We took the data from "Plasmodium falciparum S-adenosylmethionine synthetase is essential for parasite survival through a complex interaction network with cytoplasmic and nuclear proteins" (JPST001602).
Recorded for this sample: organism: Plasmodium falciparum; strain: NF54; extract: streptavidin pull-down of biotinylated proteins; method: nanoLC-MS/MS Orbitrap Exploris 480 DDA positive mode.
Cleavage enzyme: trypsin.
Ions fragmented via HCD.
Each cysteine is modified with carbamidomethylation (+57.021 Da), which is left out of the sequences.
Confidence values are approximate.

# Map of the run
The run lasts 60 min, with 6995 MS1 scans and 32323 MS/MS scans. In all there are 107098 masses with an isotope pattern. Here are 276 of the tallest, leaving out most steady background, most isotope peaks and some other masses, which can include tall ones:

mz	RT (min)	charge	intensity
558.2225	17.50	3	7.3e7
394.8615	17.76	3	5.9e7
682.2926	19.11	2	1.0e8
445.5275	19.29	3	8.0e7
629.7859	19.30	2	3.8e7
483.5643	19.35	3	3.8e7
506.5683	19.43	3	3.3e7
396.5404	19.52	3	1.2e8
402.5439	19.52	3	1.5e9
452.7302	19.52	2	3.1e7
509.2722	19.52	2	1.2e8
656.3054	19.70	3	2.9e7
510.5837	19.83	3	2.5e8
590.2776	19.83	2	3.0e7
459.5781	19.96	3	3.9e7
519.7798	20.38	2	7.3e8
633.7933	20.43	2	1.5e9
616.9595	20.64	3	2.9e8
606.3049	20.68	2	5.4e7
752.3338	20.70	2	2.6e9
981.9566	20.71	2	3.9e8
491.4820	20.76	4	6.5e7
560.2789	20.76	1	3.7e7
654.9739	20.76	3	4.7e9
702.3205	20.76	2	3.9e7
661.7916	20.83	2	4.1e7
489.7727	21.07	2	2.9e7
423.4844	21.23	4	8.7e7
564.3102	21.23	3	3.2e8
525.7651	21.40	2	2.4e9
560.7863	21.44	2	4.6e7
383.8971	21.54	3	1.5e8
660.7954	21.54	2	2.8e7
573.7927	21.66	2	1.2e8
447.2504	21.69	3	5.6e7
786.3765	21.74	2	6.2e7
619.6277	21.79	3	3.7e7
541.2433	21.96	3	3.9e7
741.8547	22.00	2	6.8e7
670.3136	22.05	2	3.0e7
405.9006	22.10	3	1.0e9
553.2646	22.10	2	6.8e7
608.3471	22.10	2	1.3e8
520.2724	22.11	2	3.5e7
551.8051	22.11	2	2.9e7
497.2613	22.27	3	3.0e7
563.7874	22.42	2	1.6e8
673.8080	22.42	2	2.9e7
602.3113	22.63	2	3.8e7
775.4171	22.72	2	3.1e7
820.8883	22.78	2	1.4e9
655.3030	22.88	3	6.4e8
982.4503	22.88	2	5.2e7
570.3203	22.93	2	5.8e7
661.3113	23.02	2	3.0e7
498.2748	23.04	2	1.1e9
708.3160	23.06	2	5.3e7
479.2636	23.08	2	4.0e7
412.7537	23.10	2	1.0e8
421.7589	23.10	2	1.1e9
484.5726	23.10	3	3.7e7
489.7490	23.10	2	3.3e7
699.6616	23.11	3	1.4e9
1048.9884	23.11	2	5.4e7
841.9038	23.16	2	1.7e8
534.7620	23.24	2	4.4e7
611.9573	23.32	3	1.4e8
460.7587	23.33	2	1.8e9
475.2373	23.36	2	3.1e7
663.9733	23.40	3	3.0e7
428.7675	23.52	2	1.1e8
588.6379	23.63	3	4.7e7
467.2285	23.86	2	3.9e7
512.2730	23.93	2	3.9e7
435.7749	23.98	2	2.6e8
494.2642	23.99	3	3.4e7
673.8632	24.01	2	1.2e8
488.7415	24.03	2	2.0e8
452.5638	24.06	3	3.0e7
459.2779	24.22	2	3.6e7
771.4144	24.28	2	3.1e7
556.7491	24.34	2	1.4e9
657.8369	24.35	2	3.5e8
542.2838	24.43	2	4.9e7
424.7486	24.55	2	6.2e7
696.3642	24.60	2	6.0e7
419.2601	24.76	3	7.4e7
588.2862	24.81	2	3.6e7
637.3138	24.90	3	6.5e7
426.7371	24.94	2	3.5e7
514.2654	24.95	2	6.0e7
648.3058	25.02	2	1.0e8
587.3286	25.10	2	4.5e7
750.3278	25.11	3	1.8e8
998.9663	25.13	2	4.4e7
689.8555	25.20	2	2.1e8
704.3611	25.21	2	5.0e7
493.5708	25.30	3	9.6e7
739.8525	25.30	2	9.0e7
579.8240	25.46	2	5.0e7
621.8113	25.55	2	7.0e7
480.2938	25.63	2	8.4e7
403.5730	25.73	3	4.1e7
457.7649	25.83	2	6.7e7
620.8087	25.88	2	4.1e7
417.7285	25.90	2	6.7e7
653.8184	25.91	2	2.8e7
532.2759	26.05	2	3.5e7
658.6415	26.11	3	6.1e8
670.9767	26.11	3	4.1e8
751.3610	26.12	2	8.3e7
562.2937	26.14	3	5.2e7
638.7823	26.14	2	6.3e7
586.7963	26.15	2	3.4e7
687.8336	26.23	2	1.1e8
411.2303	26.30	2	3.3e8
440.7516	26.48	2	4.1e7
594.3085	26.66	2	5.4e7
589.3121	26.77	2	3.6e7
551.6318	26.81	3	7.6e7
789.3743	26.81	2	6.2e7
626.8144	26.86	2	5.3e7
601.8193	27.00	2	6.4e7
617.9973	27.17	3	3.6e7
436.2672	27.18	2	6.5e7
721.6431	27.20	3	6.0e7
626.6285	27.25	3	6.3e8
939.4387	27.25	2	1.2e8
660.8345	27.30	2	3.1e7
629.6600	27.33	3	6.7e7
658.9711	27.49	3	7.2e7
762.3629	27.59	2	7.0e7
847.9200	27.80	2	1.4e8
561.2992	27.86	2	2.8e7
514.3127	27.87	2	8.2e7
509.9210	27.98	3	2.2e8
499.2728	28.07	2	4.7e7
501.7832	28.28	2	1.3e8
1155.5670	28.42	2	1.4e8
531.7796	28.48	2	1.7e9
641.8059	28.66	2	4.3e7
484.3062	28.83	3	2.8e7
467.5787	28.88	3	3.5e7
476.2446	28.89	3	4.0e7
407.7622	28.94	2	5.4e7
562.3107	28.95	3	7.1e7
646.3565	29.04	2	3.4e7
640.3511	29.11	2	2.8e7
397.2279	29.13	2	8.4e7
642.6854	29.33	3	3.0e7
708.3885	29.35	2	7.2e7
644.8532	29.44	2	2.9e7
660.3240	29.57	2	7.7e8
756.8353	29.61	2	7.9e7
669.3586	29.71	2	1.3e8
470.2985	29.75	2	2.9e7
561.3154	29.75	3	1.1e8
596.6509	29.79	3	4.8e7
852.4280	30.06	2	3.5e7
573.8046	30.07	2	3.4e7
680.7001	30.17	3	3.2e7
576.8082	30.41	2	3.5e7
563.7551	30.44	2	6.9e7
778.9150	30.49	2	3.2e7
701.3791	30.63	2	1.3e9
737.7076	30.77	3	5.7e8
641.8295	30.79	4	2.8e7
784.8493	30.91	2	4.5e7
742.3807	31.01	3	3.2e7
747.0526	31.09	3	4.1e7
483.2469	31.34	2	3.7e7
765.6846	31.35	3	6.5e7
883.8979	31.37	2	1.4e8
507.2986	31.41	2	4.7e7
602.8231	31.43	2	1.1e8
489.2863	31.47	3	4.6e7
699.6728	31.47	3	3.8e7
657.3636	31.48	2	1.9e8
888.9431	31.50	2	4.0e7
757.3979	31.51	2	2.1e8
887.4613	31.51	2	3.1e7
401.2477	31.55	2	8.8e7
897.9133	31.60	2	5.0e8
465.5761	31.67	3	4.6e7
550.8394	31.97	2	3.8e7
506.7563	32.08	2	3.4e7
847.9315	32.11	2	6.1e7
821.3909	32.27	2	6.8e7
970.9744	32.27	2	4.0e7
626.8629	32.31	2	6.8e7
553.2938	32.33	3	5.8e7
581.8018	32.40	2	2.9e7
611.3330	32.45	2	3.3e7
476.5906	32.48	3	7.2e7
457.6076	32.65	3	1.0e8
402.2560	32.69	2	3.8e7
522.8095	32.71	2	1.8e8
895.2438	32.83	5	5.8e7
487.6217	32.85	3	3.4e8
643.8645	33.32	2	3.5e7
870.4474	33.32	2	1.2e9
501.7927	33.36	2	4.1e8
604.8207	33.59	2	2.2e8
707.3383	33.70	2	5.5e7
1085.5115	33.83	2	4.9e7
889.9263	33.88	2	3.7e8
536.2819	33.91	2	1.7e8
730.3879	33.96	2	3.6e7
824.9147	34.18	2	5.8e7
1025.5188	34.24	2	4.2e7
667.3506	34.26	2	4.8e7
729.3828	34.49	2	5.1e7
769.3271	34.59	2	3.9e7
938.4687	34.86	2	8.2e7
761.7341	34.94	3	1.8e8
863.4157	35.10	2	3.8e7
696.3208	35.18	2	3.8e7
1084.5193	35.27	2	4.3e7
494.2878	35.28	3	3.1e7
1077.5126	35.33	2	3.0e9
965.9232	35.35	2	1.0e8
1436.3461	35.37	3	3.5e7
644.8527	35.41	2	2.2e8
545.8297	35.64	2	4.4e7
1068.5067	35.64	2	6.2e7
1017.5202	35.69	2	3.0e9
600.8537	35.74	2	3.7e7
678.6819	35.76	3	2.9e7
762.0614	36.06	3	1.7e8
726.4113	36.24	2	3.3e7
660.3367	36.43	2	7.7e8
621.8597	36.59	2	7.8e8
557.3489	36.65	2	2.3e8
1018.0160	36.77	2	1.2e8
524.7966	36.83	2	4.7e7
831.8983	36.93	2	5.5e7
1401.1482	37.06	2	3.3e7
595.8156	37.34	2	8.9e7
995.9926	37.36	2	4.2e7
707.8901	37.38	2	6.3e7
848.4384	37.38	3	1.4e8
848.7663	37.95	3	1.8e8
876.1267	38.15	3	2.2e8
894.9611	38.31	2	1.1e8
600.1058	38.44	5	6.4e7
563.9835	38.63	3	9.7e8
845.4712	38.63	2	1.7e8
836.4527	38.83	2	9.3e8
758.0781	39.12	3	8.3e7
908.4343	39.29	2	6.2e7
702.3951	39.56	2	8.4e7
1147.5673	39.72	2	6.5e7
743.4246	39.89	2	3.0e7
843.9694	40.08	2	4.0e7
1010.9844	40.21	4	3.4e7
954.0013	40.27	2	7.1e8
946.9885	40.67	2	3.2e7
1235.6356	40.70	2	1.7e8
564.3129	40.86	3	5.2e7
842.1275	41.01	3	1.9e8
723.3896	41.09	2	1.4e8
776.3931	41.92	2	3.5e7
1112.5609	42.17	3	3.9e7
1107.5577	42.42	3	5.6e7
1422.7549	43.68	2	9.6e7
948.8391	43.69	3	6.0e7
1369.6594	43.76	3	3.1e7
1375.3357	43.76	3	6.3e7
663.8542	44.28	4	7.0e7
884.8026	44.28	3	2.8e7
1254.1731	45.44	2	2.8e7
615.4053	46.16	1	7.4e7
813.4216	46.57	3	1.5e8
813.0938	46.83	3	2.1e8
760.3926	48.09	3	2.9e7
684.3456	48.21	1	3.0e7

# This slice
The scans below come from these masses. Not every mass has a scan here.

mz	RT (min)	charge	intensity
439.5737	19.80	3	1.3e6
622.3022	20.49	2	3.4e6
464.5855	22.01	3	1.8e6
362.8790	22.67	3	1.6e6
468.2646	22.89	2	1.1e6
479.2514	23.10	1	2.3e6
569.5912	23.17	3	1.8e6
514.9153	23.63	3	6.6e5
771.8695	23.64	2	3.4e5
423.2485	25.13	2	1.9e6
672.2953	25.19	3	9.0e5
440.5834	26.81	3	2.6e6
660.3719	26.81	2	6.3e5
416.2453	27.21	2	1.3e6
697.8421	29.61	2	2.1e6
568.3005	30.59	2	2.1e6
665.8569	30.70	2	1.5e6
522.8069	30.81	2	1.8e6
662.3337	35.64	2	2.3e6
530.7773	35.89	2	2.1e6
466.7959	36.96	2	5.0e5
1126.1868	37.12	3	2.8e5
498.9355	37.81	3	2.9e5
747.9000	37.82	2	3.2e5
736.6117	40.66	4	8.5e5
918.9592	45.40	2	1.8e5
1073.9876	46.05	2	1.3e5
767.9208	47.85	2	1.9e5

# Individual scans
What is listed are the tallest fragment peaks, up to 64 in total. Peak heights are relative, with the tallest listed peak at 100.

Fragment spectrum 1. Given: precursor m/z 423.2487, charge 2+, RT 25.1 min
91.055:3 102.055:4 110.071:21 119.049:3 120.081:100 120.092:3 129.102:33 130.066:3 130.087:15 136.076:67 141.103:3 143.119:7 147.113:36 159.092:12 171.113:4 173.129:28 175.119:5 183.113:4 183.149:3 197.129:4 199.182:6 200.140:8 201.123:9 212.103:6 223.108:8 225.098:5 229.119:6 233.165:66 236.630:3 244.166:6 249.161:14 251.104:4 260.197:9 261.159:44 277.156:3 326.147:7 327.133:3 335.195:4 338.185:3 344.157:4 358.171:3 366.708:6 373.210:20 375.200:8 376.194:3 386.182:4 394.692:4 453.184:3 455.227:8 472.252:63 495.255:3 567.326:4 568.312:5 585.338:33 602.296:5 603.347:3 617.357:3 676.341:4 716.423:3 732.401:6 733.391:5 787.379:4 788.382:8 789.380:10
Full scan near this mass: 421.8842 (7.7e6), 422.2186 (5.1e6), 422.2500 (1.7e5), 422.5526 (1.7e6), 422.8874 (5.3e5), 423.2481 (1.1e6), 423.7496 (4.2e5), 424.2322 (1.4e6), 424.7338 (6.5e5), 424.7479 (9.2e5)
Call: FLIPNNK
Est. probability: 0.75
Also possible: FLLPNNK (prob. 0.20)
Mass alone cannot separate the I and L versions.
Marked peaks for the leading candidate:
- 147.113: y1
- 375.200: y3
- 472.252: y4
- 236.630: y4++
- 261.159: b2
- 585.338: b5
- 129.102: y1-H2O
- 130.087: y1-NH3
- 358.171: y3-NH3
- 455.227: y4-NH3
- 567.326: b5-H2O
- 568.312: b5-NH3
- 233.165: a2
- 212.103: int PN
- 326.147: int PNN
- 120.081: imm F

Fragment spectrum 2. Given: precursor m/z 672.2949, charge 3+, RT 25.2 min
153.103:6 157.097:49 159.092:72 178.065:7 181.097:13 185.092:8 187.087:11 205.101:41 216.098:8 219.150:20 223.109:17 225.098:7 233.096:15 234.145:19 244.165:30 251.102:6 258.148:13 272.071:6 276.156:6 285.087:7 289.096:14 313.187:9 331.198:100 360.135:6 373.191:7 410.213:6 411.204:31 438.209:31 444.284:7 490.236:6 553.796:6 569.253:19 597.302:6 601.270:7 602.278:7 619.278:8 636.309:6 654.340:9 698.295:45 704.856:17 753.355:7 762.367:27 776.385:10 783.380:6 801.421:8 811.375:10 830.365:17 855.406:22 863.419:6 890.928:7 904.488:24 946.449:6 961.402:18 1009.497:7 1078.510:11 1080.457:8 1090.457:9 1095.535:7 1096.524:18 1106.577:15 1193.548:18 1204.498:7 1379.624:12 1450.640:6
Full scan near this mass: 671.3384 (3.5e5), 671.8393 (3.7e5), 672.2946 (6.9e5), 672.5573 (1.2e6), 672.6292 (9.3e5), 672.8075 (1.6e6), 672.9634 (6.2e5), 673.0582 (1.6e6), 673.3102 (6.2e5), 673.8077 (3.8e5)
Call: HSNVMEINEMNNYYEK
Est. probability: 0.99
Also possible: none close
Marked peaks:
- 276.156: y2
- 602.278: y4
- 830.365: y6
- 961.402: y7
- 1090.457: y8
- 1204.498: y9
- 225.098: b2
- 438.209: b4
- 569.253: b5
- 698.295: b6
- 811.375: b7
- 258.148: y2-H2O
- 410.213: a4
- 783.380: a7

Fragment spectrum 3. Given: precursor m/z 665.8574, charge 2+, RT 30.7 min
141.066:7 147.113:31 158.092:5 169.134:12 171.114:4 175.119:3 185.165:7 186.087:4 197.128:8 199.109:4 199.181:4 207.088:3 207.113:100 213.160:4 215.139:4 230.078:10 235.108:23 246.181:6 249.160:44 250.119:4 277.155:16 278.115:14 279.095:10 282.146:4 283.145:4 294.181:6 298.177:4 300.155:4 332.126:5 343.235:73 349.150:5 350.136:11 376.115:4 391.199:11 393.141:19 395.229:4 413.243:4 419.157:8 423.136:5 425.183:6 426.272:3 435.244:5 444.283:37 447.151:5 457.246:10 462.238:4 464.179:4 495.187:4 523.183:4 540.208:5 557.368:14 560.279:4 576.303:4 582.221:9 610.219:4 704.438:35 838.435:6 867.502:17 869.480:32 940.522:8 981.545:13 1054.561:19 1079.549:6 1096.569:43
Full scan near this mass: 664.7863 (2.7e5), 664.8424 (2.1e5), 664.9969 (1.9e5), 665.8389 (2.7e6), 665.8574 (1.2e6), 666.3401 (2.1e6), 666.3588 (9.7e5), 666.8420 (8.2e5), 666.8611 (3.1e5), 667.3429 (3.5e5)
Call: LYNAPTTIYFK
Est. probability: 0.99
Also possible: none close
Marked peaks:
- 147.113: y1
- 294.181: y2
- 457.246: y3
- 869.480: y7
- 435.244: y7++
- 940.522: y8
- 1054.561: y9
- 277.155: b2
- 391.199: b3
- 462.238: b4
- 249.160: a2
- 282.146: int PTT-H2O
- 300.155: int PTT
- 349.150: int YNA
- 413.243: int PTTI
- 576.303: int PTTIY
Probable co-eluting peptide: AYDNYFITPVK (2+, m/z 665.84): b2 235.108, y2 246.181, y3 343.235, b3 350.136, y4 444.283, b4 464.179, y5 557.368, y6 704.438, y7 867.502, y8 981.545, y9 1096.569

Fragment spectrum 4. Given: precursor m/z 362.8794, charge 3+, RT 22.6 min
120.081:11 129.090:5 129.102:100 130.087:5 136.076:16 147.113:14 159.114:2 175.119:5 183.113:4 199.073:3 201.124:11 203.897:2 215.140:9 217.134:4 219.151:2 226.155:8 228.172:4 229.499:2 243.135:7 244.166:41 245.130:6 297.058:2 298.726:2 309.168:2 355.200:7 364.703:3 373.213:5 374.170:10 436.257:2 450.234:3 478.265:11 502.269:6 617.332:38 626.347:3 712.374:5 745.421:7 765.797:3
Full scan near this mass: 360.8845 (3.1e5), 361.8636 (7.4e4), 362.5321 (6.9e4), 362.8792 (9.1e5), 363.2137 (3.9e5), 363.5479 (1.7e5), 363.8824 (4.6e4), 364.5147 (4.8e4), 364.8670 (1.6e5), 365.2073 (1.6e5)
Call: IEVKPFEPK
Est. probability: 0.99
Also possible: none close
Marked peaks:
- 147.113: y1
- 244.166: y2
- 373.213: y3
- 617.332: y5
- 309.168: y5++
- 745.421: y6
- 243.135: b2
- 129.102: y1-H2O
- 130.087: y1-NH3
- 226.155: y2-H2O
- 355.200: y3-H2O
- 502.269: y4-H2O
- 364.703: y6-NH3++
- 478.265: y8-H2O++
- 215.140: a2
- 217.134: int PF-CO
- 228.172: int VK
- 245.130: int PF
- 374.170: int PFE
- 120.081: imm F

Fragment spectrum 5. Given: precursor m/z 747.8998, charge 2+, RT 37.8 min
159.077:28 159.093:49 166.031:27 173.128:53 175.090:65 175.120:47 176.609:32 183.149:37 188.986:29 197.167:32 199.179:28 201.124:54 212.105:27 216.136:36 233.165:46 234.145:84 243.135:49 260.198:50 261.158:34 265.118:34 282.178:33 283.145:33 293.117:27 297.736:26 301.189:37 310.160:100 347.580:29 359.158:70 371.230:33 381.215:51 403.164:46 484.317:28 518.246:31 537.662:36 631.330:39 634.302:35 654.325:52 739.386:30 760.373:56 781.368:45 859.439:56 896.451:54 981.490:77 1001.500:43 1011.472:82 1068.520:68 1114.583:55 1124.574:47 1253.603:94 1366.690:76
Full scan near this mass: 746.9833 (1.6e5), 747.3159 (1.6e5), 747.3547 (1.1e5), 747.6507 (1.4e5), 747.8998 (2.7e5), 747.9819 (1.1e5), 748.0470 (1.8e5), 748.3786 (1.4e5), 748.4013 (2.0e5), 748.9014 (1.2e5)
Call: KLELDLECIFSK
Est. probability: 0.99
Also possible: none close
Marked peaks:
- 234.145: y2
- 381.215: y3
- 654.325: y5
- 896.451: y7
- 1011.472: y8
- 1124.574: y9
- 1253.603: y10
- 1366.690: y11
- 371.230: b3
- 484.317: b4
- 1001.500: b8
- 1114.583: b9
- 631.330: b10++
- 216.136: y2-H2O
- 739.386: precursor-NH3++
- 403.164: int LEC

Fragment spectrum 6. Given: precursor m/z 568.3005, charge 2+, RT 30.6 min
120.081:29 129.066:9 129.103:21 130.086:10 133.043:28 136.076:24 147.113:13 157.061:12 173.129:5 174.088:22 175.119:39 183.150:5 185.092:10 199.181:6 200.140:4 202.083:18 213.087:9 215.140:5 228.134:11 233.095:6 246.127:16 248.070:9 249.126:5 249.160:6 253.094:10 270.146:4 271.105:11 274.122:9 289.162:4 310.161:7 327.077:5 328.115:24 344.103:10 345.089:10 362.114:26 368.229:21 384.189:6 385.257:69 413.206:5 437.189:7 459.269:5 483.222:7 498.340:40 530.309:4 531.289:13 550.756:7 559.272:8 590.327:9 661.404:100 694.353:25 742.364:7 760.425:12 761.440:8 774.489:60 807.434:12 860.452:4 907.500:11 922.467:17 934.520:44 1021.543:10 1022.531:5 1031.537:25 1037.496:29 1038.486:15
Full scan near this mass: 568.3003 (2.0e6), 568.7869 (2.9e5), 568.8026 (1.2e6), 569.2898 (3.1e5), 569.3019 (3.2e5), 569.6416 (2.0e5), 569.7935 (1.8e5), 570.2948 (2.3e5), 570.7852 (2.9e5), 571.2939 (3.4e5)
Call: NSCLYIPIR
Est. probability: 0.99
Also possible: none close
Marked peaks:
- 175.119: y1
- 385.257: y3
- 498.340: y4
- 661.404: y5
- 774.489: y6
- 934.520: y7
- 1021.543: y8
- 202.083: b2
- 362.114: b3
- 368.229: y3-NH3
- 344.103: b3-H2O
- 345.089: b3-NH3
- 174.088: a2
- 246.127: int CL-CO
- 248.070: int SC
- 274.122: int CL
- 437.189: int CLY
- 133.043: imm C(cam)
- 136.076: imm Y

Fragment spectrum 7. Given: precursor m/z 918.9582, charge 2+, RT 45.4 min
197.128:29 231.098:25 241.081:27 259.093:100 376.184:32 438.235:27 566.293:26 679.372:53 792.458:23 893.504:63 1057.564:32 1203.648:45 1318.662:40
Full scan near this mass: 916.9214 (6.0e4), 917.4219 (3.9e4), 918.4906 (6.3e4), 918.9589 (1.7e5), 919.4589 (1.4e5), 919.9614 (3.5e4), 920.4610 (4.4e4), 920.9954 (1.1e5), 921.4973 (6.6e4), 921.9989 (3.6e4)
Call: EELFDFYTILQQYK
Est. probability: 0.99
Also possible: none close
Marked peaks:
- 438.235: y3
- 566.293: y4
- 679.372: y5
- 792.458: y6
- 893.504: y7
- 1203.648: y9
- 1318.662: y10
- 259.093: b2
- 241.081: b2-H2O
- 231.098: a2
- 376.184: int LFD

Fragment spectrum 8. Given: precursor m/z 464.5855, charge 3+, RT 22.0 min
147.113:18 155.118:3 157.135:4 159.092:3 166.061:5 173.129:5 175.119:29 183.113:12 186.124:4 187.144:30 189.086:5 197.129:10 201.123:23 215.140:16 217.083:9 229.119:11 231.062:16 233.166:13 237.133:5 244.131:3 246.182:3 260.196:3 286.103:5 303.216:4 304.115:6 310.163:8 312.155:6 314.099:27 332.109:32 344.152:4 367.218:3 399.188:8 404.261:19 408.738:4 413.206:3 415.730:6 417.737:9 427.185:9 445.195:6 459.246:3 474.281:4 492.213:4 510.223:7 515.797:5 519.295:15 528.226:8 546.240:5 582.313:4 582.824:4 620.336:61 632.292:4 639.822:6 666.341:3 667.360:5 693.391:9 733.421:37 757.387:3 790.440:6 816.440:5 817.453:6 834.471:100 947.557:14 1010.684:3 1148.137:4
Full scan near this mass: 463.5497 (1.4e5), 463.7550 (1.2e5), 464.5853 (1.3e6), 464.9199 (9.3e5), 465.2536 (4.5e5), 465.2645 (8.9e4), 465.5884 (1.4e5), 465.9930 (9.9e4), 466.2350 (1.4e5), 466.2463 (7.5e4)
Call: IDDTITITDTKR
Est. probability: 0.99
Also possible: none close
Marked peaks:
- 175.119: y1
- 303.216: y2
- 404.261: y3
- 519.295: y4
- 620.336: y5
- 733.421: y6
- 367.218: y6++
- 834.471: y7
- 417.737: y7++
- 947.557: y8
- 474.281: y8++
- 582.313: y10++
- 639.822: y11++
- 229.119: b2
- 344.152: b3
- 445.195: b4
- 817.453: y7-NH3
- 408.738: y7-H2O++
- 515.797: y9-H2O++
- 427.185: b4-H2O
- 201.123: a2
- 187.144: int TI-CO
- 189.086: int DT-CO
- 197.129: int TI-H2O
- 215.140: int TI
- 217.083: int DT
- 231.062: int DD
- 314.099: int DDT-H2O
- 332.109: int DDT

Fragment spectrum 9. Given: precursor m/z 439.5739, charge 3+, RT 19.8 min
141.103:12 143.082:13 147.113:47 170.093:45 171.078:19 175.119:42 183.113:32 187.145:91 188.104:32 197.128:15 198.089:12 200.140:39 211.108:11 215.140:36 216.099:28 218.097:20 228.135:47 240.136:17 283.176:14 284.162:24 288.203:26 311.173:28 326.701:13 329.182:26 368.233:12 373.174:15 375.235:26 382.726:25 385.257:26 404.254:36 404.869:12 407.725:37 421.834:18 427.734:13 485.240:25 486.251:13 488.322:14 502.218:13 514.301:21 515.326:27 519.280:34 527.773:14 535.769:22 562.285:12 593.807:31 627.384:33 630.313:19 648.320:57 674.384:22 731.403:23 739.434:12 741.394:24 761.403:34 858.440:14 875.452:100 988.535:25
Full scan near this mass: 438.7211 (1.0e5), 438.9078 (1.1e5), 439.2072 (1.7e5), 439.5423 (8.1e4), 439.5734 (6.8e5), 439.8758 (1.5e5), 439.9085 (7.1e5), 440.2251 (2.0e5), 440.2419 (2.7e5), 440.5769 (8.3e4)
Call: INTINIEDKEK
Est. probability: 0.99
Also possible: none close
Marked peaks:
- 147.113: y1
- 404.254: y3
- 519.280: y4
- 648.320: y5
- 761.403: y6
- 875.452: y7
- 988.535: y8
- 228.135: b2
- 329.182: b3
- 630.313: y5-H2O
- 486.251: y8-NH3++
- 593.807: y10-NH3++
- 211.108: b2-NH3
- 311.173: b3-H2O
- 200.140: a2
- 373.174: int EDK
- 502.218: int EDKE

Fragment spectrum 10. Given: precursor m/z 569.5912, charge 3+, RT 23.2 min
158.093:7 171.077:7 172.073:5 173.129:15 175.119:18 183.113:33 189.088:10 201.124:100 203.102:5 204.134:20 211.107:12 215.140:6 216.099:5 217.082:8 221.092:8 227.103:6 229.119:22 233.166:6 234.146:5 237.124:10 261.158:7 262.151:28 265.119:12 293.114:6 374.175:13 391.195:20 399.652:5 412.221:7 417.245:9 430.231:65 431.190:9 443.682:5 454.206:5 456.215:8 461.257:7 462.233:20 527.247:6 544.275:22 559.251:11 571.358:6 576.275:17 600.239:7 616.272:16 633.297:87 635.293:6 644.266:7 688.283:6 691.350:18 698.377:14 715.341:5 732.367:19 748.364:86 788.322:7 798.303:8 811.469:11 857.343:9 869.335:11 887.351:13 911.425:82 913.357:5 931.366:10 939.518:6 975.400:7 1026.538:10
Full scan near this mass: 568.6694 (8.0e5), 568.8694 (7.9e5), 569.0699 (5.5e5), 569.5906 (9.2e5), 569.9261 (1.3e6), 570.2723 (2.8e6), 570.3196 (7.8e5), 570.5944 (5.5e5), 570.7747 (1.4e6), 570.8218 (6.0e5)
Call: unknown

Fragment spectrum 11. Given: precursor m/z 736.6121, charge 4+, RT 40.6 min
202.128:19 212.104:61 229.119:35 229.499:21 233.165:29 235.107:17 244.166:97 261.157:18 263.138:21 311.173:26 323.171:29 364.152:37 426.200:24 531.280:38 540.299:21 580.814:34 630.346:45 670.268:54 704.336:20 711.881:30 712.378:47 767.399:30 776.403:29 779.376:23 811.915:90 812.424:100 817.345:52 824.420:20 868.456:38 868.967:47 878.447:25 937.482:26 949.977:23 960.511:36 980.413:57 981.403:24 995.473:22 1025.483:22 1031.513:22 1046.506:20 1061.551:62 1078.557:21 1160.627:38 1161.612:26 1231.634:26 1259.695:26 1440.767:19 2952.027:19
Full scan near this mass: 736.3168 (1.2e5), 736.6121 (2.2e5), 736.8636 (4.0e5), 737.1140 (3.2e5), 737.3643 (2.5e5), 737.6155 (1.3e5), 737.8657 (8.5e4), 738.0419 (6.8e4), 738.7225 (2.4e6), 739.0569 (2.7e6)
Call: DIPNVDEDFYLAEYVVTNHQLSHPK
Est. probability: 0.90
Also possible: none close
Marked peaks:
- 244.166: y2
- 960.511: y8
- 1061.551: y9
- 531.280: y9++
- 1160.627: y10
- 580.814: y10++
- 1259.695: y11
- 630.346: y11++
- 711.881: y12++
- 776.403: y13++
- 811.915: y14++
- 868.456: y15++
- 229.119: b2
- 767.399: y13-H2O++
- 311.173: int PNV
- 364.152: int AEY
- 426.200: int PNVD
- 670.268: int PNVDED
- 712.378: y12++ isotope
- 812.424: y14++ isotope

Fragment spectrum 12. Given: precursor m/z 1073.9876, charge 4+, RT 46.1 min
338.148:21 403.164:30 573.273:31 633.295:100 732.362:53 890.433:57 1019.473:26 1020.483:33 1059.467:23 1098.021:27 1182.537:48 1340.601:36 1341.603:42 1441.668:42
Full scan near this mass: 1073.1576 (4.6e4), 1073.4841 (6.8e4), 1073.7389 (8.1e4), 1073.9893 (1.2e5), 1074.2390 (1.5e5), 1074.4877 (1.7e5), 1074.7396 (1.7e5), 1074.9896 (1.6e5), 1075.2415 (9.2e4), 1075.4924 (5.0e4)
Call: no confident match

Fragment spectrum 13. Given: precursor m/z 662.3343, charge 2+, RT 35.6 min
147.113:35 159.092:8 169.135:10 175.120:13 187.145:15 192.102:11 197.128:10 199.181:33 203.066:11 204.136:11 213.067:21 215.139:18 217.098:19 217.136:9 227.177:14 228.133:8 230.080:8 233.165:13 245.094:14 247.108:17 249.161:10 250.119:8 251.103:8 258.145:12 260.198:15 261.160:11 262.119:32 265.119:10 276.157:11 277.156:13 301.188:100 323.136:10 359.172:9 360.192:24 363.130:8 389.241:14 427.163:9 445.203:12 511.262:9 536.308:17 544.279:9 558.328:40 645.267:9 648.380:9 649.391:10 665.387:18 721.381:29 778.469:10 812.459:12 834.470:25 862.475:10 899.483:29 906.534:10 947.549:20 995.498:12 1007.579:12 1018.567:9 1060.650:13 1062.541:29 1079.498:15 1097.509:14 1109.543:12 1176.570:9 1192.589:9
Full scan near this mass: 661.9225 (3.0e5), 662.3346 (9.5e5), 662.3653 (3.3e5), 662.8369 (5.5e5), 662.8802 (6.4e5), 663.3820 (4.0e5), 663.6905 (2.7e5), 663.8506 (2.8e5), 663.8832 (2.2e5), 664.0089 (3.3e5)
Call: FNYSYLFIEK
Est. probability: 0.99
Also possible: none close
Marked peaks:
- 147.113: y1
- 276.157: y2
- 389.241: y3
- 536.308: y4
- 649.391: y5
- 812.459: y6
- 899.483: y7
- 1062.541: y8
- 1176.570: y9
- 262.119: b2
- 258.145: y2-H2O
- 245.094: b2-NH3

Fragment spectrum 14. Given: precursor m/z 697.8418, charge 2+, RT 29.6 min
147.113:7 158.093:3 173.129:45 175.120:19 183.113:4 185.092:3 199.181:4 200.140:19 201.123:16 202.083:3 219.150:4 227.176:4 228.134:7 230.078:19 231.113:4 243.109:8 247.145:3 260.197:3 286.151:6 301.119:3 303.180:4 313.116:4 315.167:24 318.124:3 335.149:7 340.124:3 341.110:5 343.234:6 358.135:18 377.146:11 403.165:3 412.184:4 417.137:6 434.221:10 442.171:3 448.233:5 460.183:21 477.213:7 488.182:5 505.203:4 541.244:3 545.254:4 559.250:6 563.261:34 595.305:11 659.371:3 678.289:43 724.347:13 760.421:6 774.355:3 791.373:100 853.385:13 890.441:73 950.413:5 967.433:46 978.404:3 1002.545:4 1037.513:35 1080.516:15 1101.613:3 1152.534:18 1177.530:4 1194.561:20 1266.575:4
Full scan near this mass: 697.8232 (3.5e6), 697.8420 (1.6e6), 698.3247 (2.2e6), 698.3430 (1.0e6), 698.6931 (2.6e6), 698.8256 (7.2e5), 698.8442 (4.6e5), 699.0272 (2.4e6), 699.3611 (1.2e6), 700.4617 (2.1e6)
Call: SININEEFICR
Est. probability: 0.99
Also possible: none close
Marked peaks:
- 175.120: y1
- 335.149: y2
- 448.233: y3
- 595.305: y4
- 724.347: y5
- 853.385: y6
- 967.433: y7
- 1080.516: y8
- 1194.561: y9
- 201.123: b2
- 315.167: b3
- 158.093: y1-NH3
- 318.124: y2-NH3
- 950.413: y7-NH3
- 1177.530: y9-NH3
- 183.113: b2-H2O
- 173.129: a2
Probable co-eluting peptide: GANDFVLDEMQR (2+, m/z 697.82): b3 243.109, y2 303.180, b4 358.135, y3 434.221, b5 505.203, y4 563.261, y5 678.289, y6 791.373, y7 890.441, y8 1037.513, y9 1152.534, y10 1266.575

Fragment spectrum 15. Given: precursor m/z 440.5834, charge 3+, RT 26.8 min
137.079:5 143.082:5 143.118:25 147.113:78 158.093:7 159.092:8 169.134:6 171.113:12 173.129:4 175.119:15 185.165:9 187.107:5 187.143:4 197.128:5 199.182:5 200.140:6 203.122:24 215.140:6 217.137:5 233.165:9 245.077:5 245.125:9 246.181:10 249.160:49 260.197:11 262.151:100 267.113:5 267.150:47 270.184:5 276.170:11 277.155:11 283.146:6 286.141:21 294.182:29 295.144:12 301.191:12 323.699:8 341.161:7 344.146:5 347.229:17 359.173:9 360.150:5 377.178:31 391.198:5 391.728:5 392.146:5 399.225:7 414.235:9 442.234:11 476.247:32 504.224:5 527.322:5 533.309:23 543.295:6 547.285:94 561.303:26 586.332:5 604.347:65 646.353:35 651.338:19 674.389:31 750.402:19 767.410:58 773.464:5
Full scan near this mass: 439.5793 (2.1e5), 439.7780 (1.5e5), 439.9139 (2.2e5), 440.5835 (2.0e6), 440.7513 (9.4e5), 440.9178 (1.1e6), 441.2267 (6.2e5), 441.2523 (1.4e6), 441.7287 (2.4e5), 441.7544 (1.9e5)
Call: FKDGIIVAVDSR
Est. probability: 0.99
Also possible: none close
Marked peaks:
- 175.119: y1
- 262.151: y2
- 377.178: y3
- 476.247: y4
- 547.285: y5
- 646.353: y6
- 276.170: b2
- 391.198: b3
- 561.303: b5
- 674.389: b6
- 773.464: b7
- 158.093: y1-NH3
- 245.125: y2-NH3
- 359.173: y3-H2O
- 360.150: y3-NH3
- 543.295: b5-H2O
- 414.235: b8-NH3++
- 286.141: int DGI
- 399.225: int DGII
Probable co-eluting peptide: IYAWTVK (2+, m/z 440.75): y1 147.113, y2 246.181, b2 277.155, y3 347.229, y4 533.309, y5 604.347, y6 767.410

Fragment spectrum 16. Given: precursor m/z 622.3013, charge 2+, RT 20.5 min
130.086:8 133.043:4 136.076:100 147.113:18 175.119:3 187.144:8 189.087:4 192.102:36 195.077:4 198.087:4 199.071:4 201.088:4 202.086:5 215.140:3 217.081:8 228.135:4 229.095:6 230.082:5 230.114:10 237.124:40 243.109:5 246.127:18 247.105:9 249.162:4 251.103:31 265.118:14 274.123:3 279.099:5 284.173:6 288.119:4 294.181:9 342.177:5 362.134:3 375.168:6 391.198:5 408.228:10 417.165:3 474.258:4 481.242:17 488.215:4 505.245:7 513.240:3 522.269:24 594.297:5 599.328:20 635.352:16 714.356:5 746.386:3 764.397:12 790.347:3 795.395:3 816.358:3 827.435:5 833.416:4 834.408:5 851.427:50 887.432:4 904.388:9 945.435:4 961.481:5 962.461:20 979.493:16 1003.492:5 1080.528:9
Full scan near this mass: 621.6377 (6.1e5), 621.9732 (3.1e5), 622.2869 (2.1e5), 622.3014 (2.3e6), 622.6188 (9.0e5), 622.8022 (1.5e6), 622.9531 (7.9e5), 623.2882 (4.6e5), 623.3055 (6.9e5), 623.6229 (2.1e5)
Call: YTQSEINNFK
Est. probability: 0.99
Also possible: none close
Marked peaks:
- 147.113: y1
- 294.181: y2
- 408.228: y3
- 522.269: y4
- 635.352: y5
- 764.397: y6
- 851.427: y7
- 979.493: y8
- 1080.528: y9
- 265.118: b2
- 130.086: y1-NH3
- 391.198: y3-NH3
- 505.245: y4-NH3
- 746.386: y6-H2O
- 833.416: y7-H2O
- 834.408: y7-NH3
- 961.481: y8-H2O
- 962.461: y8-NH3
- 481.242: y8-H2O++
- 247.105: b2-H2O
- 375.168: b3-H2O
- 237.124: a2
- 189.087: int SE-CO
- 199.071: int SE-H2O
- 217.081: int SE
- 228.135: int IN
- 229.095: int NN
- 230.114: int TQ
- 342.177: int INN
- 136.076: imm Y

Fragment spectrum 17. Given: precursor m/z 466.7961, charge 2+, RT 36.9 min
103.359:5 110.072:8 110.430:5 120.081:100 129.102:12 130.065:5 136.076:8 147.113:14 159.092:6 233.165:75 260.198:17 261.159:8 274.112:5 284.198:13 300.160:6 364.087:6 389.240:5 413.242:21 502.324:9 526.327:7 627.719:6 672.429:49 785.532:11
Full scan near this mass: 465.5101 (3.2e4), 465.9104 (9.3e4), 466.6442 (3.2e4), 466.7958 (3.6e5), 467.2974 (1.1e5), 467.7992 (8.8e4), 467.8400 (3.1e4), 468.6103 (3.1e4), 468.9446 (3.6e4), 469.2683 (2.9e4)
Call: FIGLLEIK
Est. probability: 0.99
Also possible: none close
Marked peaks:
- 147.113: y1
- 260.198: y2
- 389.240: y3
- 502.324: y4
- 672.429: y6
- 261.159: b2
- 129.102: y1-H2O
- 233.165: a2
- 284.198: int IGL
- 413.242: int GLLE
- 120.081: imm F

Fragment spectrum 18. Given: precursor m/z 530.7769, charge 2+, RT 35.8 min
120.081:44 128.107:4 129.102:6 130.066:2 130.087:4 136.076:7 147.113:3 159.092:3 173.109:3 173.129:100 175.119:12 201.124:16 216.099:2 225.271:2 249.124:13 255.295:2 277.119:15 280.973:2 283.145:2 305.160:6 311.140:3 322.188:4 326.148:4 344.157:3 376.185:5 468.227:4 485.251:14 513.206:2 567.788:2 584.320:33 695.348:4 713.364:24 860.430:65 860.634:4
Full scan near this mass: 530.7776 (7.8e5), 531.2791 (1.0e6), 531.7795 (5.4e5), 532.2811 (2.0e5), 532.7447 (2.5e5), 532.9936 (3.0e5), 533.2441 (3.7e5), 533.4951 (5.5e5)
Call: SIFEVYFR
Est. probability: 0.99
Also possible: none close
Marked peaks:
- 175.119: y1
- 322.188: y2
- 485.251: y3
- 584.320: y4
- 713.364: y5
- 860.430: y6
- 201.124: b2
- 305.160: y2-NH3
- 468.227: y3-NH3
- 695.348: y5-H2O
- 173.129: a2
- 249.124: int FE-CO
- 277.119: int FE
- 283.145: int YF-CO
- 311.140: int YF
- 376.185: int FEV
- 120.081: imm F
- 136.076: imm Y

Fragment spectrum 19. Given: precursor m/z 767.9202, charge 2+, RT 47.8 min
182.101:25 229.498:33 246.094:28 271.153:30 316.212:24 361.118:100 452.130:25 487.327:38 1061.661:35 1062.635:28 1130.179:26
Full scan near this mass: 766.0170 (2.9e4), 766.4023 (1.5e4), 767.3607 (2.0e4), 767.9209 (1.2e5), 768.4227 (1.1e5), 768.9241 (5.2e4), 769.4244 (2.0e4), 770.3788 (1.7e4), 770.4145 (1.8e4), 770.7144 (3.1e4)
Call: MNDLFNTIVNIIK
Est. probability: 0.90
Also possible: none close
Marked peaks:
- 487.327: y4
- 246.094: b2
- 361.118: b3

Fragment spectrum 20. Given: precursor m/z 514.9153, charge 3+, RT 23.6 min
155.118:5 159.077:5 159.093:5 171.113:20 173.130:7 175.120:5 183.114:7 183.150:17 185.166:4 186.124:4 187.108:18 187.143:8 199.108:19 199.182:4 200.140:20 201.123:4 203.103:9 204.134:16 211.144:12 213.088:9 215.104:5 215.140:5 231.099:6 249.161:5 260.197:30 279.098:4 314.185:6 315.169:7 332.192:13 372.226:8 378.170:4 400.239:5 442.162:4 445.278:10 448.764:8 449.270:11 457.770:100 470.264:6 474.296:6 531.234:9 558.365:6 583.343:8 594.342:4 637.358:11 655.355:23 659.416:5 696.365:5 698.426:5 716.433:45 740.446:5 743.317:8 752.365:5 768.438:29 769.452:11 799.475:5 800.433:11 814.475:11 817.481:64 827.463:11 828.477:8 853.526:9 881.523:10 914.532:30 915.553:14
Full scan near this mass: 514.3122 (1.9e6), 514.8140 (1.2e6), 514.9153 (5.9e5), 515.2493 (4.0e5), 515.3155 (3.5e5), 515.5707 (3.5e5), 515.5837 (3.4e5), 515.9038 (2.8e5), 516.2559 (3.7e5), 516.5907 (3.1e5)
Call: KQNCPDYYDVIK
Est. probability: 0.90
Also possible: none close
Marked peaks:
- 260.197: y2
- 474.296: y4
- 637.358: y5
- 800.433: y6
- 531.234: b4
- 743.317: b6
Probable co-eluting peptide: IPTGTLIQGK (2+, m/z 514.31): y2 204.134, b2 211.144, y3 332.192, y4 445.278, b5 470.264, y5 558.365, b6 583.343, y7 716.433, y8 817.481, y9 914.532

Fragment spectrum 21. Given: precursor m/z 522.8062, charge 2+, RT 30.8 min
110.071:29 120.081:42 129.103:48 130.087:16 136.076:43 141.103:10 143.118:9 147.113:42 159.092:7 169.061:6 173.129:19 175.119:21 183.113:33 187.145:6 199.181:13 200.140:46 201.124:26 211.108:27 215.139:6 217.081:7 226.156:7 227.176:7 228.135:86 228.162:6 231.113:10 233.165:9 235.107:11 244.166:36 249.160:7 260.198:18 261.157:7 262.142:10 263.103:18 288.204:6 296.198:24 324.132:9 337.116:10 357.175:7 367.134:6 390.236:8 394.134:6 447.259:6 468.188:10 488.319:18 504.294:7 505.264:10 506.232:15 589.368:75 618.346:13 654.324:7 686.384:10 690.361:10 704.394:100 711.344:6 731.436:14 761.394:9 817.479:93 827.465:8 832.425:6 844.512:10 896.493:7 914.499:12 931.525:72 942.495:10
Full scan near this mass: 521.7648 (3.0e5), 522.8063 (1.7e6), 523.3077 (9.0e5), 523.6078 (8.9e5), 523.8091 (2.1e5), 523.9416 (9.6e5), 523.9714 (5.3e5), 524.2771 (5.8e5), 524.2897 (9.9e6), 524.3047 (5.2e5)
Call: INIDTSILR
Est. probability: 0.99
Also possible: none close
Marked peaks:
- 175.119: y1
- 288.204: y2
- 488.319: y4
- 589.368: y5
- 704.394: y6
- 817.479: y7
- 931.525: y8
- 228.135: b2
- 686.384: y6-H2O
- 914.499: y8-NH3
- 211.108: b2-NH3
- 200.140: a2
- 173.129: int SI-CO
- 183.113: int SI-H2O
- 199.181: int IL-CO
- 201.124: int SI
- 217.081: int DT
- 227.176: int IL

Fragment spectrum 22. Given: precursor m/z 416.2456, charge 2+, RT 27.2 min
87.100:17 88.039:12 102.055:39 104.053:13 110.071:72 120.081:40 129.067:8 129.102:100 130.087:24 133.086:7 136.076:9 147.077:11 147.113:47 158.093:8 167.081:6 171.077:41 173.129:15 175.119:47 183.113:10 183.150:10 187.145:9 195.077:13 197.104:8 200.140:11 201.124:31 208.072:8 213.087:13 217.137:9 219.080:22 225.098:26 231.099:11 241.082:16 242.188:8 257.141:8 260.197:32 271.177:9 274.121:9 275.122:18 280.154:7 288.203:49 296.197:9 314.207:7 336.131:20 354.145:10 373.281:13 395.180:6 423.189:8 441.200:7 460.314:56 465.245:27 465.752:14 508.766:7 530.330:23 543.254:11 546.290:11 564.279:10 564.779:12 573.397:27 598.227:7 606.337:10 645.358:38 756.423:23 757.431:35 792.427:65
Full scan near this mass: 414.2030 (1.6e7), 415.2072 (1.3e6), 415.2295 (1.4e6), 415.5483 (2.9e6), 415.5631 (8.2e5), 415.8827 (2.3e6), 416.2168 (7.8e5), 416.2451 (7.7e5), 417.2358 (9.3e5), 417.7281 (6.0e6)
Call: EELSLLK
Est. probability: 0.50
Also possible: EEISLIK (prob. 0.50)
Mass alone cannot separate the I and L versions.
Marked peaks for the leading candidate:
- 147.113: y1
- 260.197: y2
- 373.281: y3
- 460.314: y4
- 573.397: y5
- 129.102: y1-H2O
- 130.087: y1-NH3
- 242.188: y2-H2O
- 241.082: b2-H2O
- 441.200: b4-H2O
- 102.055: a1
- 231.099: a2
- 296.197: int LSL-H2O
- 314.207: int LSL

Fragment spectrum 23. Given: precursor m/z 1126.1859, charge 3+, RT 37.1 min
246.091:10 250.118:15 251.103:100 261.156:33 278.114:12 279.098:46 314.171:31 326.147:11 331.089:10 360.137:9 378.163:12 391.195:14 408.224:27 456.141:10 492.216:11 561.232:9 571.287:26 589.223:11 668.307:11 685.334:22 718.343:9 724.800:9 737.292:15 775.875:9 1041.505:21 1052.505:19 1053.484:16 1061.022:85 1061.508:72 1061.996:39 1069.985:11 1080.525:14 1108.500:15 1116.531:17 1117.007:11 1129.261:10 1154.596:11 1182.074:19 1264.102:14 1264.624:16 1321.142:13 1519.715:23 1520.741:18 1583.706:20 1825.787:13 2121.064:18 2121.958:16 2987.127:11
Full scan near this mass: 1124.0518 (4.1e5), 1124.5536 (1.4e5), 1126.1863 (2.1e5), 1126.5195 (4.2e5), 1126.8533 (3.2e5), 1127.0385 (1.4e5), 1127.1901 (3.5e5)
Call: DYVNNMNYLEPNNYINHNINELNYFNK
Est. probability: 0.99
Also possible: none close
Marked peaks:
- 261.156: y2
- 408.224: y3
- 571.287: y4
- 685.334: y5
- 1041.505: y8
- 1154.596: y9
- 1519.715: y12
- 1061.022: y17++
- 1182.074: y19++
- 279.098: b2
- 378.163: b3
- 492.216: b4
- 737.292: b6
- 391.195: y3-NH3
- 668.307: y5-NH3
- 1052.505: y17-NH3++
- 1116.531: y18-H2O++
- 1117.007: y18-NH3++
- 589.223: b5-NH3
- 251.103: a2
- 246.091: int NM
- 250.118: int NY-CO
- 278.114: int NY
- 326.147: int PNN
- 360.137: int NNM

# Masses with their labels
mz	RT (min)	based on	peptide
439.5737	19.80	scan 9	INTINIEDKEK
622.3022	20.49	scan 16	YTQSEINNFK
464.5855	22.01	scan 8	IDDTITITDTKR
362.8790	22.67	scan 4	IEVKPFEPK
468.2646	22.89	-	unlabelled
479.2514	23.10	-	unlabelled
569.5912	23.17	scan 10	unlabelled
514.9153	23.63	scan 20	KQNCPDYYDVIK
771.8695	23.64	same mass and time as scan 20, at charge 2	KQNCPDYYDVIK
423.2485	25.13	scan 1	FLIPNNK (I or L uncertain)
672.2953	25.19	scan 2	HSNVMEINEMNNYYEK
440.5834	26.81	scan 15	FKDGIIVAVDSR
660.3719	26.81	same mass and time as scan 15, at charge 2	FKDGIIVAVDSR
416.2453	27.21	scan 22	EELSLLK (I or L uncertain)
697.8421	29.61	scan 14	SININEEFICR
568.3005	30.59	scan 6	NSCLYIPIR
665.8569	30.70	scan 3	LYNAPTTIYFK
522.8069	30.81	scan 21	INIDTSILR
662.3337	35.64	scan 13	FNYSYLFIEK
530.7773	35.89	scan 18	SIFEVYFR
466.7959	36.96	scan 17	FIGLLEIK
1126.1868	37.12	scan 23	DYVNNMNYLEPNNYINHNINELNYFNK
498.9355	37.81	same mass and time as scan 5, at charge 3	KLELDLECIFSK
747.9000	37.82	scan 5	KLELDLECIFSK
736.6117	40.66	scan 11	DIPNVDEDFYLAEYVVTNHQLSHPK
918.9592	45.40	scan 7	EELFDFYTILQQYK
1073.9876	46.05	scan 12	unlabelled
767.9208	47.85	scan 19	MNDLFNTIVNIIK